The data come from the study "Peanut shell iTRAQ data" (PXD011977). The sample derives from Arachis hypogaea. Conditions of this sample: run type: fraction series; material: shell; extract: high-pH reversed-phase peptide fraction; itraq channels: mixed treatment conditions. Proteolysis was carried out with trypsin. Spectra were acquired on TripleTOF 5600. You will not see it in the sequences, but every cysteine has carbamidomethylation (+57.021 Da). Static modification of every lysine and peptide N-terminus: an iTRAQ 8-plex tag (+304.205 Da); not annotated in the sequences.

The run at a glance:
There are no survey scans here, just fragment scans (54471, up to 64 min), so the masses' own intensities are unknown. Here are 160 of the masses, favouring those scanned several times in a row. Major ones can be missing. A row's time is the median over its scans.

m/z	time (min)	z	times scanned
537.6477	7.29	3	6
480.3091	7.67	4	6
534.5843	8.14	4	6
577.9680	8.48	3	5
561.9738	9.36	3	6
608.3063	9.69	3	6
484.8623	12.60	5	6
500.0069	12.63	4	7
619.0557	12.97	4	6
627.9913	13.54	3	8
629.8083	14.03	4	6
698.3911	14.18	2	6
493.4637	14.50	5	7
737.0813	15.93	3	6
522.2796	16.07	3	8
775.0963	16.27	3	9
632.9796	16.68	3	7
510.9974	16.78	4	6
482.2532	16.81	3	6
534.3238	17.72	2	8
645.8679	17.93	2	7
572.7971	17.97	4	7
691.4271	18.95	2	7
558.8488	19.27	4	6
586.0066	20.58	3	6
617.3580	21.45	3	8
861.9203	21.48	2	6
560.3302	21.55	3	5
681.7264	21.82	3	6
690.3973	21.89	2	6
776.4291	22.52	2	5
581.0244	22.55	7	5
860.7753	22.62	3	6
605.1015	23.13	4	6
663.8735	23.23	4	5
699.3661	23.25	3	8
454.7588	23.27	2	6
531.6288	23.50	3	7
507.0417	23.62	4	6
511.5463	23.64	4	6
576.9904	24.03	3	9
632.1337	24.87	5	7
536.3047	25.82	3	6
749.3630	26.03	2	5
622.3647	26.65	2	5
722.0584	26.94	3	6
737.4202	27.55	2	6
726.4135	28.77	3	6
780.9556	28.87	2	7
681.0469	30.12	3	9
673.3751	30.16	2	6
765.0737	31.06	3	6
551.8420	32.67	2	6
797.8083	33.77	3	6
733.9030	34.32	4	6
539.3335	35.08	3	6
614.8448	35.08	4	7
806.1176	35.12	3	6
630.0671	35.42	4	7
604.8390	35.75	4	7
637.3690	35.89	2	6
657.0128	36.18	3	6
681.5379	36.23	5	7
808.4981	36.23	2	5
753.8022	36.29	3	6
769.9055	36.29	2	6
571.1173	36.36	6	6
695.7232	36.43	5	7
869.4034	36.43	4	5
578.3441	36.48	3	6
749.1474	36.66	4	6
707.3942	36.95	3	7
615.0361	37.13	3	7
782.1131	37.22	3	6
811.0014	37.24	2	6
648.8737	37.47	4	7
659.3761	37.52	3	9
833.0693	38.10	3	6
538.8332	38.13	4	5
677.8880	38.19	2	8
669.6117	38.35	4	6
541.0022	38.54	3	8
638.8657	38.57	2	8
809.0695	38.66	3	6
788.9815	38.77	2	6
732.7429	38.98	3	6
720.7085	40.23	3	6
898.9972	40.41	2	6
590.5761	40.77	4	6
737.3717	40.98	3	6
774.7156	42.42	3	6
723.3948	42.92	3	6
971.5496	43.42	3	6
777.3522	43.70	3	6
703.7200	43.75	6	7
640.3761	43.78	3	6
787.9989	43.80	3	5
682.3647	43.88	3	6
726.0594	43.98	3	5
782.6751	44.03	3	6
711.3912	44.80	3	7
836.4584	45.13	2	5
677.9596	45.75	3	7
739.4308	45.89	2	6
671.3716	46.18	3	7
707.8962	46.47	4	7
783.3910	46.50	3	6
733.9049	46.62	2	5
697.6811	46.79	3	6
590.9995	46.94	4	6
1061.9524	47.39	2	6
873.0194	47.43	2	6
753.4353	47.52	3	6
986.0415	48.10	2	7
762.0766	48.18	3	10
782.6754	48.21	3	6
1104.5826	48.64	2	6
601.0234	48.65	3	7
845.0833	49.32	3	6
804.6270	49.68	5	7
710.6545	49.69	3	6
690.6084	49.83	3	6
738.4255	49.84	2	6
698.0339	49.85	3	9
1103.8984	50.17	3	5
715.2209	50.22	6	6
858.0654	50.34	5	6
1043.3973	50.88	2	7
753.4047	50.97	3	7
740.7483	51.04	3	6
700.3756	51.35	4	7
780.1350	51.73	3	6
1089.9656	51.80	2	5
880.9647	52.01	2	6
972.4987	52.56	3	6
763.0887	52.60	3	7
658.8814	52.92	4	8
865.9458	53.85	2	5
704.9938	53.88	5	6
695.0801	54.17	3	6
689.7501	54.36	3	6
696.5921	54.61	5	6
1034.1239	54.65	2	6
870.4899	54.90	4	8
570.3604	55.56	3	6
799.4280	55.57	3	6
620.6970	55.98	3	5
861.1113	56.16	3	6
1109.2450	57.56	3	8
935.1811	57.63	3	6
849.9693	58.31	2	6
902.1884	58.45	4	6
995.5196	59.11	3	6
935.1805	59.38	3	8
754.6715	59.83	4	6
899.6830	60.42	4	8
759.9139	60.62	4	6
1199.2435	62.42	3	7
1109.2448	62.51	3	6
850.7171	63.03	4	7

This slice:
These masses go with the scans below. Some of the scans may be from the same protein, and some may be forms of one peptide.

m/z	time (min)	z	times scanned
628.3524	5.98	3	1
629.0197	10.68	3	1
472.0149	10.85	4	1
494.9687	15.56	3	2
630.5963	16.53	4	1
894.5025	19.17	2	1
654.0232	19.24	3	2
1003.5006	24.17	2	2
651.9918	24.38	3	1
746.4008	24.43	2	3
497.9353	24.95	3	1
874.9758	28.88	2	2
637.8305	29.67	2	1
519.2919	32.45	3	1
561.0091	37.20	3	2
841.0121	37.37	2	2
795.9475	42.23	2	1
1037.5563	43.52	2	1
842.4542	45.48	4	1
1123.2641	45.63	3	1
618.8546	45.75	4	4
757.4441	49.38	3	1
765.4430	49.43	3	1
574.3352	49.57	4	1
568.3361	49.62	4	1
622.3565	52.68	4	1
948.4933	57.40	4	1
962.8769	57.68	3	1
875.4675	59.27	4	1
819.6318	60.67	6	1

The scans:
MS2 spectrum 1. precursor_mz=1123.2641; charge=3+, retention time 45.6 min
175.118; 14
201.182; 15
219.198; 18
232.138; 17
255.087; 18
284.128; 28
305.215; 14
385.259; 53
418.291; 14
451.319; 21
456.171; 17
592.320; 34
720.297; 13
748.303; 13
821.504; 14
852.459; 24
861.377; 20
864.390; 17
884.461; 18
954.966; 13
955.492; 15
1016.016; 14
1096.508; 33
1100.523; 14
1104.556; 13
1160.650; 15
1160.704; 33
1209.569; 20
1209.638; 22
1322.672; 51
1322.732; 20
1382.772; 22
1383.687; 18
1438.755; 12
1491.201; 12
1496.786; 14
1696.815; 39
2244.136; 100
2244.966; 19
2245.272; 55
Ranking: {"NQEAHTN[Deamidated]GPVLDDVLLADPEIADAIK": 0.40}
Source protein: glutamate synthase (ferredoxin) (Ahy_B06g080360, A0A444YHX7), if the peptide is right
Ions assigned:
  451.319 y_1 +K
  821.504 y_5
  1160.704 y_8 +PEI
  884.461 b_5
  1100.523 b_7 +TN[Deamidated]
  1696.815 b_13
  954.966 b_15++ +VL
  1104.556 b_18++ +LAD
  305.215 whole tag

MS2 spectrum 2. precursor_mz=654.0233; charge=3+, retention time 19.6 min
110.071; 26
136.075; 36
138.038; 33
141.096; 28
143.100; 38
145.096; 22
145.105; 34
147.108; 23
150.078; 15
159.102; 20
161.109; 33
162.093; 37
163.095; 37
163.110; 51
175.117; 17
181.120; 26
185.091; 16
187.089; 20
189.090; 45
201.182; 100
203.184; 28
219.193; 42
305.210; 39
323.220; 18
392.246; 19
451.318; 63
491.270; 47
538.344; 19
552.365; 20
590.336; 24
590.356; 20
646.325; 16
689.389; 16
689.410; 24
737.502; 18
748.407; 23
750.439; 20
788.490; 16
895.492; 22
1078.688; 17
Ranking: {"SLENFEVSPDSK": 0.90}
Source protein: U3 small nucleolar RNA-associated protein 18 homolog (Ahy_B02g061415, A0A445AL39)
Ions assigned:
  451.318 y_1 +K
  538.344 y_2 +S
  750.439 y_4 +PD
  392.246 b_1 +S
  748.407 b_4 +LEN
  895.492 b_5 +F

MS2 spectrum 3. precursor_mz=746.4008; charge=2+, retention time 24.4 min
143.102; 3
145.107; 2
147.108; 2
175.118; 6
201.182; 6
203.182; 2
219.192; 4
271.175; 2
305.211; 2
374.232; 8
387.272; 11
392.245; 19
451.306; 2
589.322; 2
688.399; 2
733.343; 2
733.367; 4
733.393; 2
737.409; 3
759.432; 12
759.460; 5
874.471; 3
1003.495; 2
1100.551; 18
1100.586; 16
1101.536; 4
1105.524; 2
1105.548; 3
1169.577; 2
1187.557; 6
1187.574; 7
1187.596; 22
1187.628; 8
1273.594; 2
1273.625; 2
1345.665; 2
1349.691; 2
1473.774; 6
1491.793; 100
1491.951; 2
Ranking: {"SPEDAVSDVLR": 0.99}
Source protein: Fibronectin type III-like domain-containing protein (Ahy_A07g033557, A0A445C9U1)
Ions assigned:
  175.118 y_1 +R
  387.272 y_3 +VL
  589.322 y_5 +SD
  688.399 y_6 +V
  759.432 y_7 +A
  874.471 y_8 +D
  1003.495 y_9 +E
  1100.551 y_10 +P
  392.245 b_1 +S
  733.367 b_4 +PED
  1105.524 b_8
  271.175 y_2-NH3
  737.409 parent-H2O++
  1491.793 parent
  305.211 whole tag

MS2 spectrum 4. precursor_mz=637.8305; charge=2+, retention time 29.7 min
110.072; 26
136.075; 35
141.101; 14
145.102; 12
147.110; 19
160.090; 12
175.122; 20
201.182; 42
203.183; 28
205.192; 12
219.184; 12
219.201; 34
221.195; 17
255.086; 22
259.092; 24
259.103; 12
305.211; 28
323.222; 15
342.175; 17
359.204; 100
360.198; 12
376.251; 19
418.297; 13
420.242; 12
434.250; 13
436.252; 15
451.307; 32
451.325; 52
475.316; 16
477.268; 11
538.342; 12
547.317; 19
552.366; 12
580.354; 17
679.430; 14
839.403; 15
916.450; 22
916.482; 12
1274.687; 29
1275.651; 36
Ranking: no peptide assigned

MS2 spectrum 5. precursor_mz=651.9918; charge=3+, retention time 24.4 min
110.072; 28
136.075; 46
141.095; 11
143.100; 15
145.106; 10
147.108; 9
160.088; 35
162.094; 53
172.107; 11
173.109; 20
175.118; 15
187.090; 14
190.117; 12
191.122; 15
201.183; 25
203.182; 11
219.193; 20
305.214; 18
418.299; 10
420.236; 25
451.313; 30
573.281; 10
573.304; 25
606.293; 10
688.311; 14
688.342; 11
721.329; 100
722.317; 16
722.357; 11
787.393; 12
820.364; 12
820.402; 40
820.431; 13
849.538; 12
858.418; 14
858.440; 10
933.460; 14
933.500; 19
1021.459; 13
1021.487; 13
Ranking: {"DGEDVIYAVDFNHR": 0.99}
Source protein: Cleavage and polyadenylation specificity factor subunit 2 (Ahy_B05g073957, A0A444YXI2)
Ions assigned:
  175.118 y_1 +R
  573.281 y_4 +FNH
  688.311 y_5 +D
  787.393 y_6 +V
  858.418 y_7 +A
  1021.487 y_8 +Y
  420.236 b_1 +D
  606.293 b_3 +GE
  721.329 b_4 +D
  820.402 b_5 +V
  933.500 b_6 +I
  110.072 imm H
  136.075 imm Y
  305.214 whole tag

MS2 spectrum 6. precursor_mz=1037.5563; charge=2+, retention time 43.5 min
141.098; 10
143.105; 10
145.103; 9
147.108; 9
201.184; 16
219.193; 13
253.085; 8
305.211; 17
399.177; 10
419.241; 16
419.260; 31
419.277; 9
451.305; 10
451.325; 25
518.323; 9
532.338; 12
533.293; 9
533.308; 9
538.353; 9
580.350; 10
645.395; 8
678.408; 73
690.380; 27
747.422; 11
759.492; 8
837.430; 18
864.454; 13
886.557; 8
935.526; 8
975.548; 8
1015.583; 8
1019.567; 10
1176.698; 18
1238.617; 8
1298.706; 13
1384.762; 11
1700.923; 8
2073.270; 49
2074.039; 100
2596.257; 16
Ranking: {"NVGDFPYIAN[Deamidated]GFLVSR": 0.50}
Source protein: Histone-lysine N-methyltransferase (Ahy_A08g040506, A0A445BZS5), if the peptide is right
Ions assigned:
  864.454 y_8
  419.260 b_1 +N
  518.323 b_2 +V
  690.380 b_4 +GD
  837.430 b_5 +F
  305.211 whole tag

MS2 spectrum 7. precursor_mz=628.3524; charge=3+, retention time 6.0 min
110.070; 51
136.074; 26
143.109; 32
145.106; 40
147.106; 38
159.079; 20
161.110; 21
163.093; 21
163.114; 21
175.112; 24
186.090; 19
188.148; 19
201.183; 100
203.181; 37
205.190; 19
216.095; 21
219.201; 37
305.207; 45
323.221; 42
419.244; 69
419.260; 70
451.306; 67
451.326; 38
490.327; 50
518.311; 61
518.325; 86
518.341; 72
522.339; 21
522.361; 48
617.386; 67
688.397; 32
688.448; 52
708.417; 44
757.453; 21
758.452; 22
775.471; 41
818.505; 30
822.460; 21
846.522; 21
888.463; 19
Ranking: {"NVVASANTNAN[Deamidated]AK": 0.90, "NVVASANTN[Deamidated]ANAK": 0.05}
The doubt is over which residue is modified.
Source protein: Auxin efflux carrier component (Ahy_B05g075339, A0A444Z114)
Ions assigned, taking the likeliest candidate:
  451.326 y_1 +K
  522.361 y_2 +A
  708.417 y_4 +AN[Deamidated]
  822.460 y_5 +N
  419.260 b_1 +N
  518.325 b_2 +V
  617.386 b_3 +V
  775.471 b_5 +AS
  757.453 b_5-H2O
  758.452 b_5-NH3
  490.327 a_2

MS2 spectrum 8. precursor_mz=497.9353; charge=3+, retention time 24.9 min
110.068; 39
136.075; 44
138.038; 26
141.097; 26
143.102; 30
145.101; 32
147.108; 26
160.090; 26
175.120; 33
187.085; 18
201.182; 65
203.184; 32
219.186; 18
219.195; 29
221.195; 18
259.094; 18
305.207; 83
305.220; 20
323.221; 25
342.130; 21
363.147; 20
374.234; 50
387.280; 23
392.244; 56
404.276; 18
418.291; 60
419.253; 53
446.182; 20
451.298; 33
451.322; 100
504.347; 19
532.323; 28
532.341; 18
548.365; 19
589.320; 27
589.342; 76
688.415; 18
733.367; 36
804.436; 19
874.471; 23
The same neutral mass as scan 3, at another charge. Shared peaks include that scan's b_1, b_4, y_1, y_5 and y_8.
Ranking: {"SPEDAVSDVLR": 0.90}
Source protein: Fibronectin type III-like domain-containing protein (Ahy_A07g033557, A0A445C9U1)
Ions assigned:
  175.120 y_1 +R
  589.320 y_5
  874.471 y_8 +DAV
  392.244 b_1 +S
  733.367 b_4 +PED

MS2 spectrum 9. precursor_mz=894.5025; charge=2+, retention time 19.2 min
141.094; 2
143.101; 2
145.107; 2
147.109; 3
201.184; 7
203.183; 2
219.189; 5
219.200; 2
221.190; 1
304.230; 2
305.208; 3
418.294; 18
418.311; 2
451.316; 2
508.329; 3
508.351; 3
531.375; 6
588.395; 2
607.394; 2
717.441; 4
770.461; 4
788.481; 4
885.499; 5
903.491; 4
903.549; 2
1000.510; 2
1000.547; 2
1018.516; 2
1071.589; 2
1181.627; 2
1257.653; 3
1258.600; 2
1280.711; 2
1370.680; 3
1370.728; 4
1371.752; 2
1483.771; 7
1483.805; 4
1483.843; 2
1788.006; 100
Ranking: {"LIGEAN[Deamidated]DYVGK": 0.99}
Source protein: glutamate synthase (ferredoxin) (Ahy_B06g080360, A0A444YHX7)
Ions assigned:
  451.316 y_1 +K
  508.329 y_2 +G
  607.394 y_3 +V
  770.461 y_4 +Y
  885.499 y_5 +D
  1000.510 y_6 +N[Deamidated]
  1370.728 y_10
  418.294 b_1 +L
  531.375 b_2 +I
  588.395 b_3 +G
  717.441 b_4 +E
  788.481 b_5 +A
  903.491 b_6 +N[Deamidated]
  1018.516 b_7 +D
  305.208 whole tag

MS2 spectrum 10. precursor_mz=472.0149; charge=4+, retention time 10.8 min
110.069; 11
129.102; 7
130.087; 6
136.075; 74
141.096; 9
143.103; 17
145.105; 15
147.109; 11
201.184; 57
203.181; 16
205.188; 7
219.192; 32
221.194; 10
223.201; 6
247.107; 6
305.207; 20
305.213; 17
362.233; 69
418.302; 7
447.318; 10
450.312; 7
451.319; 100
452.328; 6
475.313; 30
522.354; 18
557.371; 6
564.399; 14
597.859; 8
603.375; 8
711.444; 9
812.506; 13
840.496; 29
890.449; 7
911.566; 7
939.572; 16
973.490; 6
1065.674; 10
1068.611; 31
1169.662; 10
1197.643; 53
Ranking: {"GLQN[Deamidated]GDTATSAIK": 0.95}
Source protein: glutamate synthase (ferredoxin) (Ahy_B06g080360, A0A444YHX7)
Ions assigned:
  451.319 y_1 +K
  564.399 y_2 +I
  362.233 b_1 +G
  475.313 b_2 +L
  603.375 b_3 +Q
  890.449 b_6 +N[Deamidated]GD
  973.490 b_7-H2O
  447.318 a_2
  305.213 whole tag

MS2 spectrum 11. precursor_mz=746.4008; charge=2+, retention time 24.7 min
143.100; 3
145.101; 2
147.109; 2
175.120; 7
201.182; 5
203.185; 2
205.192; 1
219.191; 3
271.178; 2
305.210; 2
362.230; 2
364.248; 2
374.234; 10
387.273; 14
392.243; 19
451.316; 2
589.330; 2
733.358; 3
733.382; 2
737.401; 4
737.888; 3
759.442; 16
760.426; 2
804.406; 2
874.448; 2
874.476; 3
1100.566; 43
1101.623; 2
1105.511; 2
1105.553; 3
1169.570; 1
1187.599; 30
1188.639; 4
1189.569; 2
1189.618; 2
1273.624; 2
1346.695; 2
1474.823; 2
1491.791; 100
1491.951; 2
The same precursor as scan 3 and at about the same time. The peaks in common include scan 3's b_4, b_8, y_1, y_3, y_5, y_7, y_8 and y_10.
Ranking: {"SPEDAVSDVLR": 0.99}
Source protein: Fibronectin type III-like domain-containing protein (Ahy_A07g033557, A0A445C9U1)
Ions assigned:
  175.120 y_1 +R
  387.273 y_3 +VL
  589.330 y_5 +SD
  759.442 y_7 +AV
  874.476 y_8 +D
  1100.566 y_10 +PE
  392.243 b_1 +S
  733.358 b_4 +PED
  804.406 b_5 +A
  1105.511 b_8 +VSD
  271.178 y_2-NH3
  364.248 a_1
  737.401 parent-H2O++
  737.888 parent-NH3++
  1491.791 parent

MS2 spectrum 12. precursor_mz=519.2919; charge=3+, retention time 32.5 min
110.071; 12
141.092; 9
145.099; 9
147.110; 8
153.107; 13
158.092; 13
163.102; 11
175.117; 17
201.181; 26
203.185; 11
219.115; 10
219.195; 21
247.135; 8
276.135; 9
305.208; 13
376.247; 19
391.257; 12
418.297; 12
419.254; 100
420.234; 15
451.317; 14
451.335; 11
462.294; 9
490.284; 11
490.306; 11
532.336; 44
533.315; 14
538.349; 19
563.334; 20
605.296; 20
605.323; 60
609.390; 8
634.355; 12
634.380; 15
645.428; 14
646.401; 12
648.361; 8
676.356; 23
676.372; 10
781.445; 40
Ranking: {"NADAVFAFQLR": 0.99}
Source protein: sulfate adenylyltransferase (Ahy_B09g100174, A0A444XW34)
Ions assigned:
  175.117 y_1 +R
  563.334 y_4 +FQL
  634.355 y_5 +A
  781.445 y_6 +F
  419.254 b_1 +N
  490.284 b_2 +A
  605.323 b_3 +D
  676.356 b_4 +A
  158.092 y_1-NH3
  391.257 a_1
  462.294 a_2
  648.361 a_4
  276.135 internal FQ

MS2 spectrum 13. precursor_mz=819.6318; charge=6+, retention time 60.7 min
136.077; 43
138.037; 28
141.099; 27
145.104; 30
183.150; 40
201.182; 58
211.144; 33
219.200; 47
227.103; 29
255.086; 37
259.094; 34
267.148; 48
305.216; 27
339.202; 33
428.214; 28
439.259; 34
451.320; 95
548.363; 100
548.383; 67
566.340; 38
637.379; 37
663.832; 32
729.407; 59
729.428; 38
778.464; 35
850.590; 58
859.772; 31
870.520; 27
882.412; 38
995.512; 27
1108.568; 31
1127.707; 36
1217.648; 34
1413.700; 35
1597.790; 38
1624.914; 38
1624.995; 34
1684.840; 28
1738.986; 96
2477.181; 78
Ranking: {"IKPGLSAYADNPEEAAESLIPLLDEAQDIIPLQLQPK": 0.60}
Source protein: Apyrase (Ahy_B06g084334, A0A444YRM2), if the peptide is right
Ions assigned:
  451.320 y_1 +K
  548.363 y_2 +P
  1127.707 y_7
  850.590 b_2 +IK
  1738.986 b_11
  1217.648 b_18-H2O++
  339.202 internal PLQ
  428.214 internal AQDI
  136.077 imm Y

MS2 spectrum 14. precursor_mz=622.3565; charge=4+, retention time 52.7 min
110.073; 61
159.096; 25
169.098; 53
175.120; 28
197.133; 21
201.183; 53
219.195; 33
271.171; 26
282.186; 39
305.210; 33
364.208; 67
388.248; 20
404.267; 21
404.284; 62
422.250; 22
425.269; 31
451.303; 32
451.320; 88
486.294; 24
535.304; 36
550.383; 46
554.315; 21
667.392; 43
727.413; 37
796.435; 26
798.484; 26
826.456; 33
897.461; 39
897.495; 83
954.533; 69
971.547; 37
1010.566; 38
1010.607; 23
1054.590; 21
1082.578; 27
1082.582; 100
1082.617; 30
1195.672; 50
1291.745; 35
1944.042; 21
Ranking: {"VHADVQQIPALITELEHLR": 0.99}
Source protein: Protein FLX-like (Ahy_A04g017390, A0A445DAX2)
Ions assigned:
  175.120 y_1 +R
  425.269 y_3 +HL
  554.315 y_4 +E
  667.392 y_5 +L
  796.435 y_6 +E
  897.495 y_7 +T
  1010.566 y_8 +I
  1291.745 y_11 +PAL
  404.284 b_1 +V
  271.171 b_2++ +H
  727.413 b_4 +AD
  364.208 b_4++
  826.456 b_5 +V
  954.533 b_6 +Q
  1082.582 b_7 +Q
  1195.672 b_8 +I
  798.484 a_5
  169.098 internal PA
  110.073 imm H

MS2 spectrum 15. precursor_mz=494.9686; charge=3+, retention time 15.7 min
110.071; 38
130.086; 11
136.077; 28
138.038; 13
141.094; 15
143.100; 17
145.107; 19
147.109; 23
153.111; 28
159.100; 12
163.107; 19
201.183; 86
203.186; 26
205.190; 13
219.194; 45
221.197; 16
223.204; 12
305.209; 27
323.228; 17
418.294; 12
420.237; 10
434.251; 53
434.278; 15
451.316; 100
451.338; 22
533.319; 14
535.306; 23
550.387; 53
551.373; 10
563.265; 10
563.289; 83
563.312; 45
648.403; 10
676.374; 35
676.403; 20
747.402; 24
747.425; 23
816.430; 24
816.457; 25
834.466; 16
Ranking: {"EEIASVVK": 0.99}
Source protein: Glycosyltransferase (Ahy_A02g009745, A0A445EHW0)
Ions assigned:
  451.316 y_1 +K
  550.387 y_2 +V
  434.251 b_1 +E
  563.289 b_2 +E
  676.374 b_3 +I
  747.425 b_4 +A
  834.466 b_5 +S
  816.430 b_5-H2O
  535.306 a_2
  305.209 whole tag

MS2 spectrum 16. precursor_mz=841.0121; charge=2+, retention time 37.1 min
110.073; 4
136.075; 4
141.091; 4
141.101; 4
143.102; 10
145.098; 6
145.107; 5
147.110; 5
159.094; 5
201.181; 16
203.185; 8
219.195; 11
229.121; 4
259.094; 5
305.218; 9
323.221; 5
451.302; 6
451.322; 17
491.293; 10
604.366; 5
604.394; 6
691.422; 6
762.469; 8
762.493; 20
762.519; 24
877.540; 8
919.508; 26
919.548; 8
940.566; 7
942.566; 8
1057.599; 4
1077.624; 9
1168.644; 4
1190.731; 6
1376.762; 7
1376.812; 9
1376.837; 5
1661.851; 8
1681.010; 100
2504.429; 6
Ranking: {"WLSLDPTLK": 0.99}
Source protein: Importin N-terminal domain-containing protein (Ahy_B03g064605, A0A444ZZX6)
Ions assigned:
  451.322 y_1 +K
  762.493 y_4 +PTL
  877.540 y_5 +D
  1190.731 y_8 +LSL
  491.293 b_1 +W
  604.366 b_2 +L
  919.508 b_5 +SLD
  1681.010 parent
  159.094 imm W

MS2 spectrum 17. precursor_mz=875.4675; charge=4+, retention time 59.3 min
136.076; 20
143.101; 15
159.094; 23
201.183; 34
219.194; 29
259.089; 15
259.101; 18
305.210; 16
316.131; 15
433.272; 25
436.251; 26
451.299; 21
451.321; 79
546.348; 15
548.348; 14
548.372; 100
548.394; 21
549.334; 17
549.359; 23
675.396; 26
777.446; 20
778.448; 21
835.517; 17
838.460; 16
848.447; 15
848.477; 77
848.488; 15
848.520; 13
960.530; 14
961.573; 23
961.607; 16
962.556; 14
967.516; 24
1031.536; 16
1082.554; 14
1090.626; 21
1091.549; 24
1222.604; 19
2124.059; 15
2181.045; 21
Ranking: {"QIEYEDASVDATWPLGSAIEAISSLPK": 0.90}
Source protein: Apyrase (Ahy_B06g084334, A0A444YRM2)
Ions assigned:
  451.321 y_1 +K
  548.372 y_2 +P
  835.517 y_5 +SSL
  433.272 b_1 +Q
  546.348 b_2 +I
  675.396 b_3 +E
  838.460 b_4 +Y
  967.516 b_5 +E
  1222.604 b_8-H2O
  136.076 imm Y
  159.094 imm W

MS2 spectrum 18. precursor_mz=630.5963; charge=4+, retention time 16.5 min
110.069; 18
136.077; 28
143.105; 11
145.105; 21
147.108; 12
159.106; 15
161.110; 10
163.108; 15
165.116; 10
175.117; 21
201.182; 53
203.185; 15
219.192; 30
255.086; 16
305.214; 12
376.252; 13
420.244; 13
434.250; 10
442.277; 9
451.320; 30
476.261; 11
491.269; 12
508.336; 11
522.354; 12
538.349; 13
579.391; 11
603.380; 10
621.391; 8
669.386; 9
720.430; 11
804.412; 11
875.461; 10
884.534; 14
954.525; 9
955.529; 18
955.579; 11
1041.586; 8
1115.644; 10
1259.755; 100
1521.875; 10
Ranking: {"DAAQNAPLPPDGQDPYIK selected as M+1": 0.50}
Source protein: Apyrase (Ahy_B06g084334, A0A444YRM2), if the peptide is right
Ions assigned:
  451.320 y_1 +K
  420.244 b_1 +D
  491.269 b_2 +A
  804.412 b_5 +AQN
  875.461 b_6 +A
  136.077 imm Y
  305.214 whole tag

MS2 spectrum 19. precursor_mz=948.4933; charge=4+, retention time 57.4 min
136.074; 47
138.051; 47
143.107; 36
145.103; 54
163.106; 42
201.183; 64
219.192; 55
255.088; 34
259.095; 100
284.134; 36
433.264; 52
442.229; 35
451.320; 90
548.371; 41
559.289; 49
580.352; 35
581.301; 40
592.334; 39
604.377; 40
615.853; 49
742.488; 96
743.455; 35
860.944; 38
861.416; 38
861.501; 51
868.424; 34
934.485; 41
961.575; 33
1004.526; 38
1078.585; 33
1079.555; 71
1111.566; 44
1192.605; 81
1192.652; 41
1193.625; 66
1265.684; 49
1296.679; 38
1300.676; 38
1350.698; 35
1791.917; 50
Ranking: {"QFQEQNLPSFLYSLAGELAN[Deamidated]DEKPAESR": 0.80}
Source protein: Importin N-terminal domain-containing protein (Ahy_B03g064605, A0A444ZZX6), if the peptide is right
Ions assigned:
  559.289 y_5
  1350.698 y_9
  860.944 y_13++
  1791.917 y_14 +A
  433.264 b_1 +Q
  580.352 b_2 +F
  1079.555 b_6
  1192.652 b_7 +L
  136.074 imm Y

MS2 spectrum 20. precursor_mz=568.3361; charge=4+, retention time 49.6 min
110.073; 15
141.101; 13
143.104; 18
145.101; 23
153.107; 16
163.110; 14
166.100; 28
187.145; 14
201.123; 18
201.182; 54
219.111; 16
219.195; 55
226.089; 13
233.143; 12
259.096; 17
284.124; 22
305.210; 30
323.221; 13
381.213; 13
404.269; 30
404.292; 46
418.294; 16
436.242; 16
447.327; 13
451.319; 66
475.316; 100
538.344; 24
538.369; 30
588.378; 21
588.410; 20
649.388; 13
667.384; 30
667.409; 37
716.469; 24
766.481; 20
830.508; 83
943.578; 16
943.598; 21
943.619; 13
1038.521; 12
Ranking: {"VALQNIFAETLVESK": 0.99}
Source protein: histone acetyltransferase (Ahy_A03g011405, A0A445DQM7)
Ions assigned:
  451.319 y_1 +K
  538.344 y_2 +S
  667.384 y_3 +E
  475.316 b_2 +VA
  588.410 b_3 +L
  716.469 b_4 +Q
  830.508 b_5 +N
  943.578 b_6 +I
  649.388 y_3-H2O
  447.327 a_2
  305.210 whole tag

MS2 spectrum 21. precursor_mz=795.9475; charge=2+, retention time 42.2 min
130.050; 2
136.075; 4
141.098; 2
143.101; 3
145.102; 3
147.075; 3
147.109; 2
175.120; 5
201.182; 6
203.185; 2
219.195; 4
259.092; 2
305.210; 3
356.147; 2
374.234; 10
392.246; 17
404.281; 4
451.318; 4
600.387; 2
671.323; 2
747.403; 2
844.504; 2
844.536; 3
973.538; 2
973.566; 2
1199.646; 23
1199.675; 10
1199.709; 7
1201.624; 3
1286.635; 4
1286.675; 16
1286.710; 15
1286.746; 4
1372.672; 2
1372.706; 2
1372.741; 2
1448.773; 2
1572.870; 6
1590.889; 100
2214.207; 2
Ranking: {"SPEEMLAILQR": 0.99}
Source protein: Plant UBX domain-containing protein (Ahy_B09g097346, A0A444XPI5)
Ions assigned:
  175.120 y_1 +R
  600.387 y_5
  844.504 y_7 +ML
  973.538 y_8 +E
  1199.646 y_10 +PE
  392.246 b_1 +S
  1590.889 parent

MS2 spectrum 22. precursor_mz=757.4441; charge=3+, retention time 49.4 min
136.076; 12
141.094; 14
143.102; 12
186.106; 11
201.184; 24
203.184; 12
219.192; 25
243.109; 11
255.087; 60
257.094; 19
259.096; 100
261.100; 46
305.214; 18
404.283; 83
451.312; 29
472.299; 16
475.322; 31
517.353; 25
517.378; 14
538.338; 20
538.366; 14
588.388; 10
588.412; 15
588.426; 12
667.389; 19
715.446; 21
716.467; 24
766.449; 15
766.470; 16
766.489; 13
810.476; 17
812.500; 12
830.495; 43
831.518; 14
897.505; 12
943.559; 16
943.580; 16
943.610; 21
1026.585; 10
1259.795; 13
Same neutral mass as scan 20, at another charge and at about the same time. Shared peaks include that scan's b_2, b_3, b_4, b_5, b_6, y_1 and y_3.
Ranking: {"VALQNIFAETLVESK": 0.99}
Source protein: histone acetyltransferase (Ahy_A03g011405, A0A445DQM7)
Ions assigned:
  451.312 y_1 +K
  667.389 y_3 +ES
  766.470 y_4 +V
  404.283 b_1 +V
  475.322 b_2 +A
  588.412 b_3 +L
  716.467 b_4 +Q
  830.495 b_5 +N
  943.580 b_6 +I
  812.500 b_5-H2O
  305.214 whole tag

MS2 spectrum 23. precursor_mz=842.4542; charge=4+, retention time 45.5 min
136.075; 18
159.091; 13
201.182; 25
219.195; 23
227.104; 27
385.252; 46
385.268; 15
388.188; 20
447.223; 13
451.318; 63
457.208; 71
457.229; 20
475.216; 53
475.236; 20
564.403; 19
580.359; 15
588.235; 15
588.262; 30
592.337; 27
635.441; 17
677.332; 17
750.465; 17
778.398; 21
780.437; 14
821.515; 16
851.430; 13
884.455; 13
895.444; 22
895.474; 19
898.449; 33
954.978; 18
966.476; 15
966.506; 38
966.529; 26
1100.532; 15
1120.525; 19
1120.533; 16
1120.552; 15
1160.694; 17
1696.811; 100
Ranking: {"NQEAHTNGPVLDDVLLADPEIADAIK": 0.90}
Source protein: glutamate synthase (ferredoxin) (Ahy_B06g080360, A0A444YHX7)
Ions assigned:
  451.318 y_1 +K
  564.403 y_2 +I
  635.441 y_3 +A
  750.465 y_4 +D
  821.515 y_5 +A
  1160.694 y_8 +PEI
  884.455 b_5

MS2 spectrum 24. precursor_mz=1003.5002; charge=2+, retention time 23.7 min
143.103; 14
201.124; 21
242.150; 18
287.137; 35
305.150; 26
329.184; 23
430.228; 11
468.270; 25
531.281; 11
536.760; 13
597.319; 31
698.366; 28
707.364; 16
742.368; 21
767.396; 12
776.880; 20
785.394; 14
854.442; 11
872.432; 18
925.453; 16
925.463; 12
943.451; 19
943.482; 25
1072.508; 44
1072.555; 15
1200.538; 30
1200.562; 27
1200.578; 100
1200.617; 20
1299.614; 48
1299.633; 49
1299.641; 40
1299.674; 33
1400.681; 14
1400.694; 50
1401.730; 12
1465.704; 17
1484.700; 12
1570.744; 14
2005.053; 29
Ranking: {"YETSSAEQVTTSLQSA": 0.99}
Source protein: glutamate synthase (ferredoxin) (Ahy_B06g080360, A0A444YHX7)
Ions assigned:
  305.150 y_3 +QSA
  707.364 y_7
  468.270 b_1 +Y
  597.319 b_2 +E
  698.366 b_3 +T
  785.394 b_4 +S
  872.432 b_5 +S
  943.482 b_6 +A
  1072.508 b_7 +E
  1200.562 b_8 +Q
  1299.641 b_9 +V
  1400.681 b_10 +T
  287.137 y_3-H2O
  767.396 b_4-H2O
  925.453 b_6-H2O
  1484.700 b_11-NH3
  1570.744 b_12-H2O
  329.184 internal QVT
  430.228 internal QVTT

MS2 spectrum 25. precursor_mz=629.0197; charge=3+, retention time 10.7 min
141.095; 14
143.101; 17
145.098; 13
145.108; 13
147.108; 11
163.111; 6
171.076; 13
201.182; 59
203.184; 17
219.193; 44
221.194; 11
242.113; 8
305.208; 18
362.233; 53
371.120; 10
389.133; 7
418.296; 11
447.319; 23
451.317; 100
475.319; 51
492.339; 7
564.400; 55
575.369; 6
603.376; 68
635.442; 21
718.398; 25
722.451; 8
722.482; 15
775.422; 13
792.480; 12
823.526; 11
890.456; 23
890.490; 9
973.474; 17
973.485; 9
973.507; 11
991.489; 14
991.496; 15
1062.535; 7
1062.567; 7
The same neutral mass as scan 10, at another charge and at about the same time. The peaks in common include scan 10's b_1, b_2, b_3, b_6, y_1 and y_2.
Ranking: {"GLQN[Deamidated]GDTATSAIK": 0.99}
Source protein: glutamate synthase (ferredoxin) (Ahy_B06g080360, A0A444YHX7)
Ions assigned:
  451.317 y_1 +K
  564.400 y_2 +I
  635.442 y_3 +A
  722.482 y_4 +S
  823.526 y_5 +T
  362.233 b_1 +G
  475.319 b_2 +L
  603.376 b_3 +Q
  718.398 b_4 +N[Deamidated]
  775.422 b_5 +G
  890.456 b_6 +D
  991.496 b_7 +T
  1062.535 b_8 +A
  973.485 b_7-H2O
  447.319 a_2
  389.133 internal N[Deamidated]GDT

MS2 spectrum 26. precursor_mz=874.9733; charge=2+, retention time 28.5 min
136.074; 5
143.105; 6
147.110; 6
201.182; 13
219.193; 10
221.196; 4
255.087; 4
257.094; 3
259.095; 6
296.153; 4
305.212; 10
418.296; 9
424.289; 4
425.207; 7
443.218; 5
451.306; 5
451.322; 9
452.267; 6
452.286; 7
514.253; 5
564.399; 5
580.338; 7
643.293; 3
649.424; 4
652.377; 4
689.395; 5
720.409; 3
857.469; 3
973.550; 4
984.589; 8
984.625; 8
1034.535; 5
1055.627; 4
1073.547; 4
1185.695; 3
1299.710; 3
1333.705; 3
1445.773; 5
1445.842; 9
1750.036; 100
Ranking: unidentified

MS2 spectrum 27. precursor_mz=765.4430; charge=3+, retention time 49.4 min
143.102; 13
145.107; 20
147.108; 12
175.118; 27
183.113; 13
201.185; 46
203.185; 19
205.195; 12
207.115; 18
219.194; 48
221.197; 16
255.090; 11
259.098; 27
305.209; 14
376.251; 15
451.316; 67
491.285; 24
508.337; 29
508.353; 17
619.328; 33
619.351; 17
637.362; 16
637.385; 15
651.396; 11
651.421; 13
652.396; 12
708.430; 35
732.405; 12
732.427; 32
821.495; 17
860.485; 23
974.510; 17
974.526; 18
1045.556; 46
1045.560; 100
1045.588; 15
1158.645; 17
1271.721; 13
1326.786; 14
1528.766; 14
Ranking: {"ADQIQNAILTTIAEGK": 0.99}
Source protein: Isopropylmalate dehydrogenase-like domain-containing protein (Ahy_A02g005503, A0A445E6U6)
Ions assigned:
  451.316 y_1 +K
  508.337 y_2 +G
  637.385 y_3 +E
  708.430 y_4 +A
  821.495 y_5 +I
  376.251 b_1 +A
  491.285 b_2 +D
  619.328 b_3 +Q
  732.427 b_4 +I
  860.485 b_5 +Q
  974.526 b_6 +N
  1045.556 b_7 +A
  1158.645 b_8 +I
  1271.721 b_9 +L
  652.396 y_10-NH3++

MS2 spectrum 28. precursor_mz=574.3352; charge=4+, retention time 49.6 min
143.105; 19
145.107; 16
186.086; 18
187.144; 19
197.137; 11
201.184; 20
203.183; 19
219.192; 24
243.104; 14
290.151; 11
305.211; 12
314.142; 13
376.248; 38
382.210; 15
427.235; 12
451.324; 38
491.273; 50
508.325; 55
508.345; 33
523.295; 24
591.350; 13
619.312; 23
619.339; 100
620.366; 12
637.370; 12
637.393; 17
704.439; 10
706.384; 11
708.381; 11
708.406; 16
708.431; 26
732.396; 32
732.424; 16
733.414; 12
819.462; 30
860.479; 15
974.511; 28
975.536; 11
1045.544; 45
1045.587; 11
Same neutral mass as scan 27, in a different charge state and at about the same time. Shared peaks include that scan's b_4, b_5, b_6, b_7, y_1, y_2, y_3 and y_4.
Ranking: {"ADQIQNAILTTIAEGK": 0.99}
Source protein: Isopropylmalate dehydrogenase-like domain-containing protein (Ahy_A02g005503, A0A445E6U6)
Ions assigned:
  451.324 y_1 +K
  508.345 y_2 +G
  637.393 y_3 +E
  708.431 y_4 +A
  376.248 b_1 +A
  491.273 b_2 +D
  619.339 b_3 +Q
  732.424 b_4 +I
  860.479 b_5 +Q
  974.511 b_6 +N
  1045.544 b_7 +A
  620.366 y_3-NH3
  591.350 a_3
  427.235 internal IQNA

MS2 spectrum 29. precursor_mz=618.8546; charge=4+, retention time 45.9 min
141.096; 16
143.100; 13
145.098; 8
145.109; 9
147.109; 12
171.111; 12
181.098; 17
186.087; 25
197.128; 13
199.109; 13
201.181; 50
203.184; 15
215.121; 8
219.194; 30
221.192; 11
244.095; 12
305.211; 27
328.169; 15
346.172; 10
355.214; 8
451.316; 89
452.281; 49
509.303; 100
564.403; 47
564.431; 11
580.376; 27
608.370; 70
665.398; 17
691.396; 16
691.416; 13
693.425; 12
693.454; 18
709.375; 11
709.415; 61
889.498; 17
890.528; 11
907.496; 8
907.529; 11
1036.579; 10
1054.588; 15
Ranking: {"FGVTPTFLANADQLEIK": 0.99}
Source protein: glutamate synthase (ferredoxin) (Ahy_B06g080360, A0A444YHX7)
Ions assigned:
  451.316 y_1 +K
  564.403 y_2 +I
  693.454 y_3 +E
  452.281 b_1 +F
  509.303 b_2 +G
  608.370 b_3 +V
  709.415 b_4 +T
  907.529 b_6 +PT
  1054.588 b_7 +F
  691.416 b_4-H2O
  889.498 b_6-H2O
  1036.579 b_7-H2O
  580.376 a_3
  181.098 internal TP-H2O
  186.087 internal AN
  199.109 internal TP
  244.095 internal DQ
  305.211 whole tag

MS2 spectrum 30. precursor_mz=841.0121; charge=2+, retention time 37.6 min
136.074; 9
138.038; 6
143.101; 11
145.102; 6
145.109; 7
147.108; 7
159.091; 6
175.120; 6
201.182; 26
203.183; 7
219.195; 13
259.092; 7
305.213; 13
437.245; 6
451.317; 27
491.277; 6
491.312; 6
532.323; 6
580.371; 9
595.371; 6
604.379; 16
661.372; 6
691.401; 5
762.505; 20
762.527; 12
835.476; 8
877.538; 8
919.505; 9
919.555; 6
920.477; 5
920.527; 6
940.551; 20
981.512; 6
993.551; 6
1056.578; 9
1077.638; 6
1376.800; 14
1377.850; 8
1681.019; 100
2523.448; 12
The same precursor as scan 16 and at about the same time. Shared peaks include that scan's b_2, b_5, y_1, y_4 and y_5.
Ranking: {"WLSLDPTLK": 0.99}
Source protein: Importin N-terminal domain-containing protein (Ahy_B03g064605, A0A444ZZX6)
Ions assigned:
  451.317 y_1 +K
  762.505 y_4 +PTL
  877.538 y_5 +D
  1077.638 y_7 +SL
  604.379 b_2 +WL
  691.401 b_3 +S
  919.505 b_5 +LD
  1681.019 parent
  159.091 imm W
  305.213 whole tag

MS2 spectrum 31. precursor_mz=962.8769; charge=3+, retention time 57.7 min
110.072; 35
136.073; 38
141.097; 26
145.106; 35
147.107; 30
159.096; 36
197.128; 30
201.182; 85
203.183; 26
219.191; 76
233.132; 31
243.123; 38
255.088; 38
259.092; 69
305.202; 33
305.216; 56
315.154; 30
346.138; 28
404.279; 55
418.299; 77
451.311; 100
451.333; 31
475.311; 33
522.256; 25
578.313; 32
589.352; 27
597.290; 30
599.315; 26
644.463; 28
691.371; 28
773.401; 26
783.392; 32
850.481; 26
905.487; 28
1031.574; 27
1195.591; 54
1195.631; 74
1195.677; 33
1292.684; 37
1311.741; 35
Ranking: {"VALFDSSGNPVAILNDIEIYK": 0.90}
Source protein: sulfate adenylyltransferase (Ahy_B09g100174, A0A444XW34)
Ions assigned:
  451.311 y_1 +K
  1311.741 y_8
  404.279 b_1 +V
  475.311 b_2 +A
  850.481 b_5 +LFD
  1195.631 b_9
  1292.684 b_10 +P
  136.073 imm Y

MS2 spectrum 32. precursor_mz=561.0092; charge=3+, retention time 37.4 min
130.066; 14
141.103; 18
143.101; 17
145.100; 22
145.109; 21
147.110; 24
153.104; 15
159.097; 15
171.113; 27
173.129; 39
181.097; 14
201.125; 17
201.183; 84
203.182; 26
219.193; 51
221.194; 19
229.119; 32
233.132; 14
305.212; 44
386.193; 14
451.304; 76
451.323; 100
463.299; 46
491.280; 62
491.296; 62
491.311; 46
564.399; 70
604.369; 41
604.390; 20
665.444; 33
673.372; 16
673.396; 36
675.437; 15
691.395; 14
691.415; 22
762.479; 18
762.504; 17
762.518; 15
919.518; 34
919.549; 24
Same neutral mass as scan 16, in a different charge state and at about the same time. The peaks in common include that scan's b_1, b_2, b_5, y_1 and y_4.
Ranking: {"WLSLDPTLK": 0.99}
Source protein: Importin N-terminal domain-containing protein (Ahy_B03g064605, A0A444ZZX6)
Ions assigned:
  451.323 y_1 +K
  564.399 y_2 +L
  665.444 y_3 +T
  762.504 y_4 +P
  491.296 b_1 +W
  604.369 b_2 +L
  691.415 b_3 +S
  919.518 b_5 +LD
  673.396 b_3-H2O
  463.299 a_1
  305.212 whole tag

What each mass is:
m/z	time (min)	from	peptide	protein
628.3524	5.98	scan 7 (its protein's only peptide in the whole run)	NVVASANTNAN[Deamidated]AK (site uncertain)	Auxin efflux carrier component (A0A444Z114) (rests on one peptide)
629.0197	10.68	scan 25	GLQN[Deamidated]GDTATSAIK	glutamate synthase (ferredoxin) (A0A444YHX7)
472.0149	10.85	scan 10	GLQN[Deamidated]GDTATSAIK	glutamate synthase (ferredoxin) (A0A444YHX7)
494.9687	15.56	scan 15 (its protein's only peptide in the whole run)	EEIASVVK	Glycosyltransferase (A0A445EHW0) (rests on one peptide)
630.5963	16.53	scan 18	DAAQNAPLPPDGQDPYIK selected as M+1 (uncertain)	Apyrase (A0A444YRM2), if the peptide is right
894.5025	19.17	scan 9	LIGEAN[Deamidated]DYVGK	glutamate synthase (ferredoxin) (A0A444YHX7)
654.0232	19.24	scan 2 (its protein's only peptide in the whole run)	SLENFEVSPDSK	U3 small nucleolar RNA-associated protein 18 homolog (A0A445AL39) (rests on one peptide)
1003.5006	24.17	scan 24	YETSSAEQVTTSLQSA	glutamate synthase (ferredoxin) (A0A444YHX7)
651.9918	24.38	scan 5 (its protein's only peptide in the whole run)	DGEDVIYAVDFNHR	Cleavage and polyadenylation specificity factor subunit 2 (A0A444YXI2) (rests on one peptide)
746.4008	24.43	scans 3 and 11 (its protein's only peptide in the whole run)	SPEDAVSDVLR	Fibronectin type III-like domain-containing protein (A0A445C9U1) (rests on one peptide)
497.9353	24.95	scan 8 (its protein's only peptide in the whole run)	SPEDAVSDVLR	Fibronectin type III-like domain-containing protein (A0A445C9U1) (rests on one peptide)
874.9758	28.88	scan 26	unassigned	-
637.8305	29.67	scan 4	unassigned	-
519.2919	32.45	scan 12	NADAVFAFQLR	sulfate adenylyltransferase (A0A444XW34)
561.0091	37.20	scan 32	WLSLDPTLK	Importin N-terminal domain-containing protein (A0A444ZZX6)
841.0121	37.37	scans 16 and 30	WLSLDPTLK	Importin N-terminal domain-containing protein (A0A444ZZX6)
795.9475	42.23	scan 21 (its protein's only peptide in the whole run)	SPEEMLAILQR	Plant UBX domain-containing protein (A0A444XPI5) (rests on one peptide)
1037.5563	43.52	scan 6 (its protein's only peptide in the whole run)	NVGDFPYIAN[Deamidated]GFLVSR (uncertain)	Histone-lysine N-methyltransferase (A0A445BZS5), if the peptide is right (rests on one peptide)
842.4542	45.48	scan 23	NQEAHTNGPVLDDVLLADPEIADAIK	glutamate synthase (ferredoxin) (A0A444YHX7)
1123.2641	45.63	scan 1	NQEAHTN[Deamidated]GPVLDDVLLADPEIADAIK (only a guess)	glutamate synthase (ferredoxin) (A0A444YHX7), if the peptide is right
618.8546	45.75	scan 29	FGVTPTFLANADQLEIK	glutamate synthase (ferredoxin) (A0A444YHX7)
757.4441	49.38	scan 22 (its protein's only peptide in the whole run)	VALQNIFAETLVESK	histone acetyltransferase (A0A445DQM7) (rests on one peptide)
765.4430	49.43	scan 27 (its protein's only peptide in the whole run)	ADQIQNAILTTIAEGK	Isopropylmalate dehydrogenase-like domain-containing protein (A0A445E6U6) (rests on one peptide)
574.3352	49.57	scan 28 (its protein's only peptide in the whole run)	ADQIQNAILTTIAEGK	Isopropylmalate dehydrogenase-like domain-containing protein (A0A445E6U6) (rests on one peptide)
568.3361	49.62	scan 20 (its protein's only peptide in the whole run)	VALQNIFAETLVESK	histone acetyltransferase (A0A445DQM7) (rests on one peptide)
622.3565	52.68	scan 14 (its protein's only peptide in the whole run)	VHADVQQIPALITELEHLR	Protein FLX-like (A0A445DAX2) (rests on one peptide)
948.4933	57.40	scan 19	QFQEQNLPSFLYSLAGELAN[Deamidated]DEKPAESR (uncertain)	Importin N-terminal domain-containing protein (A0A444ZZX6), if the peptide is right
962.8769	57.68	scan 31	VALFDSSGNPVAILNDIEIYK	sulfate adenylyltransferase (A0A444XW34)
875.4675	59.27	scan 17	QIEYEDASVDATWPLGSAIEAISSLPK	Apyrase (A0A444YRM2)
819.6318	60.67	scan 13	IKPGLSAYADNPEEAAESLIPLLDEAQDIIPLQLQPK (uncertain)	Apyrase (A0A444YRM2), if the peptide is right

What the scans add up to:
- Scans 9, 10, 23, 24, 25 and 29: 5 peptides of glutamate synthase (ferredoxin) (Ahy_B06g080360, A0A444YHX7). These scans cover residues 1068-1080, 1087-1103, 1374-1399, 1462-1472 and 1646-1661 of its 1661 residues. Scan 1 may belong here too.
- Scans 12 and 31: 2 peptides of sulfate adenylyltransferase (Ahy_B09g100174, A0A444XW34). These scans cover residues 154-174 and 241-251 of its 465 residues.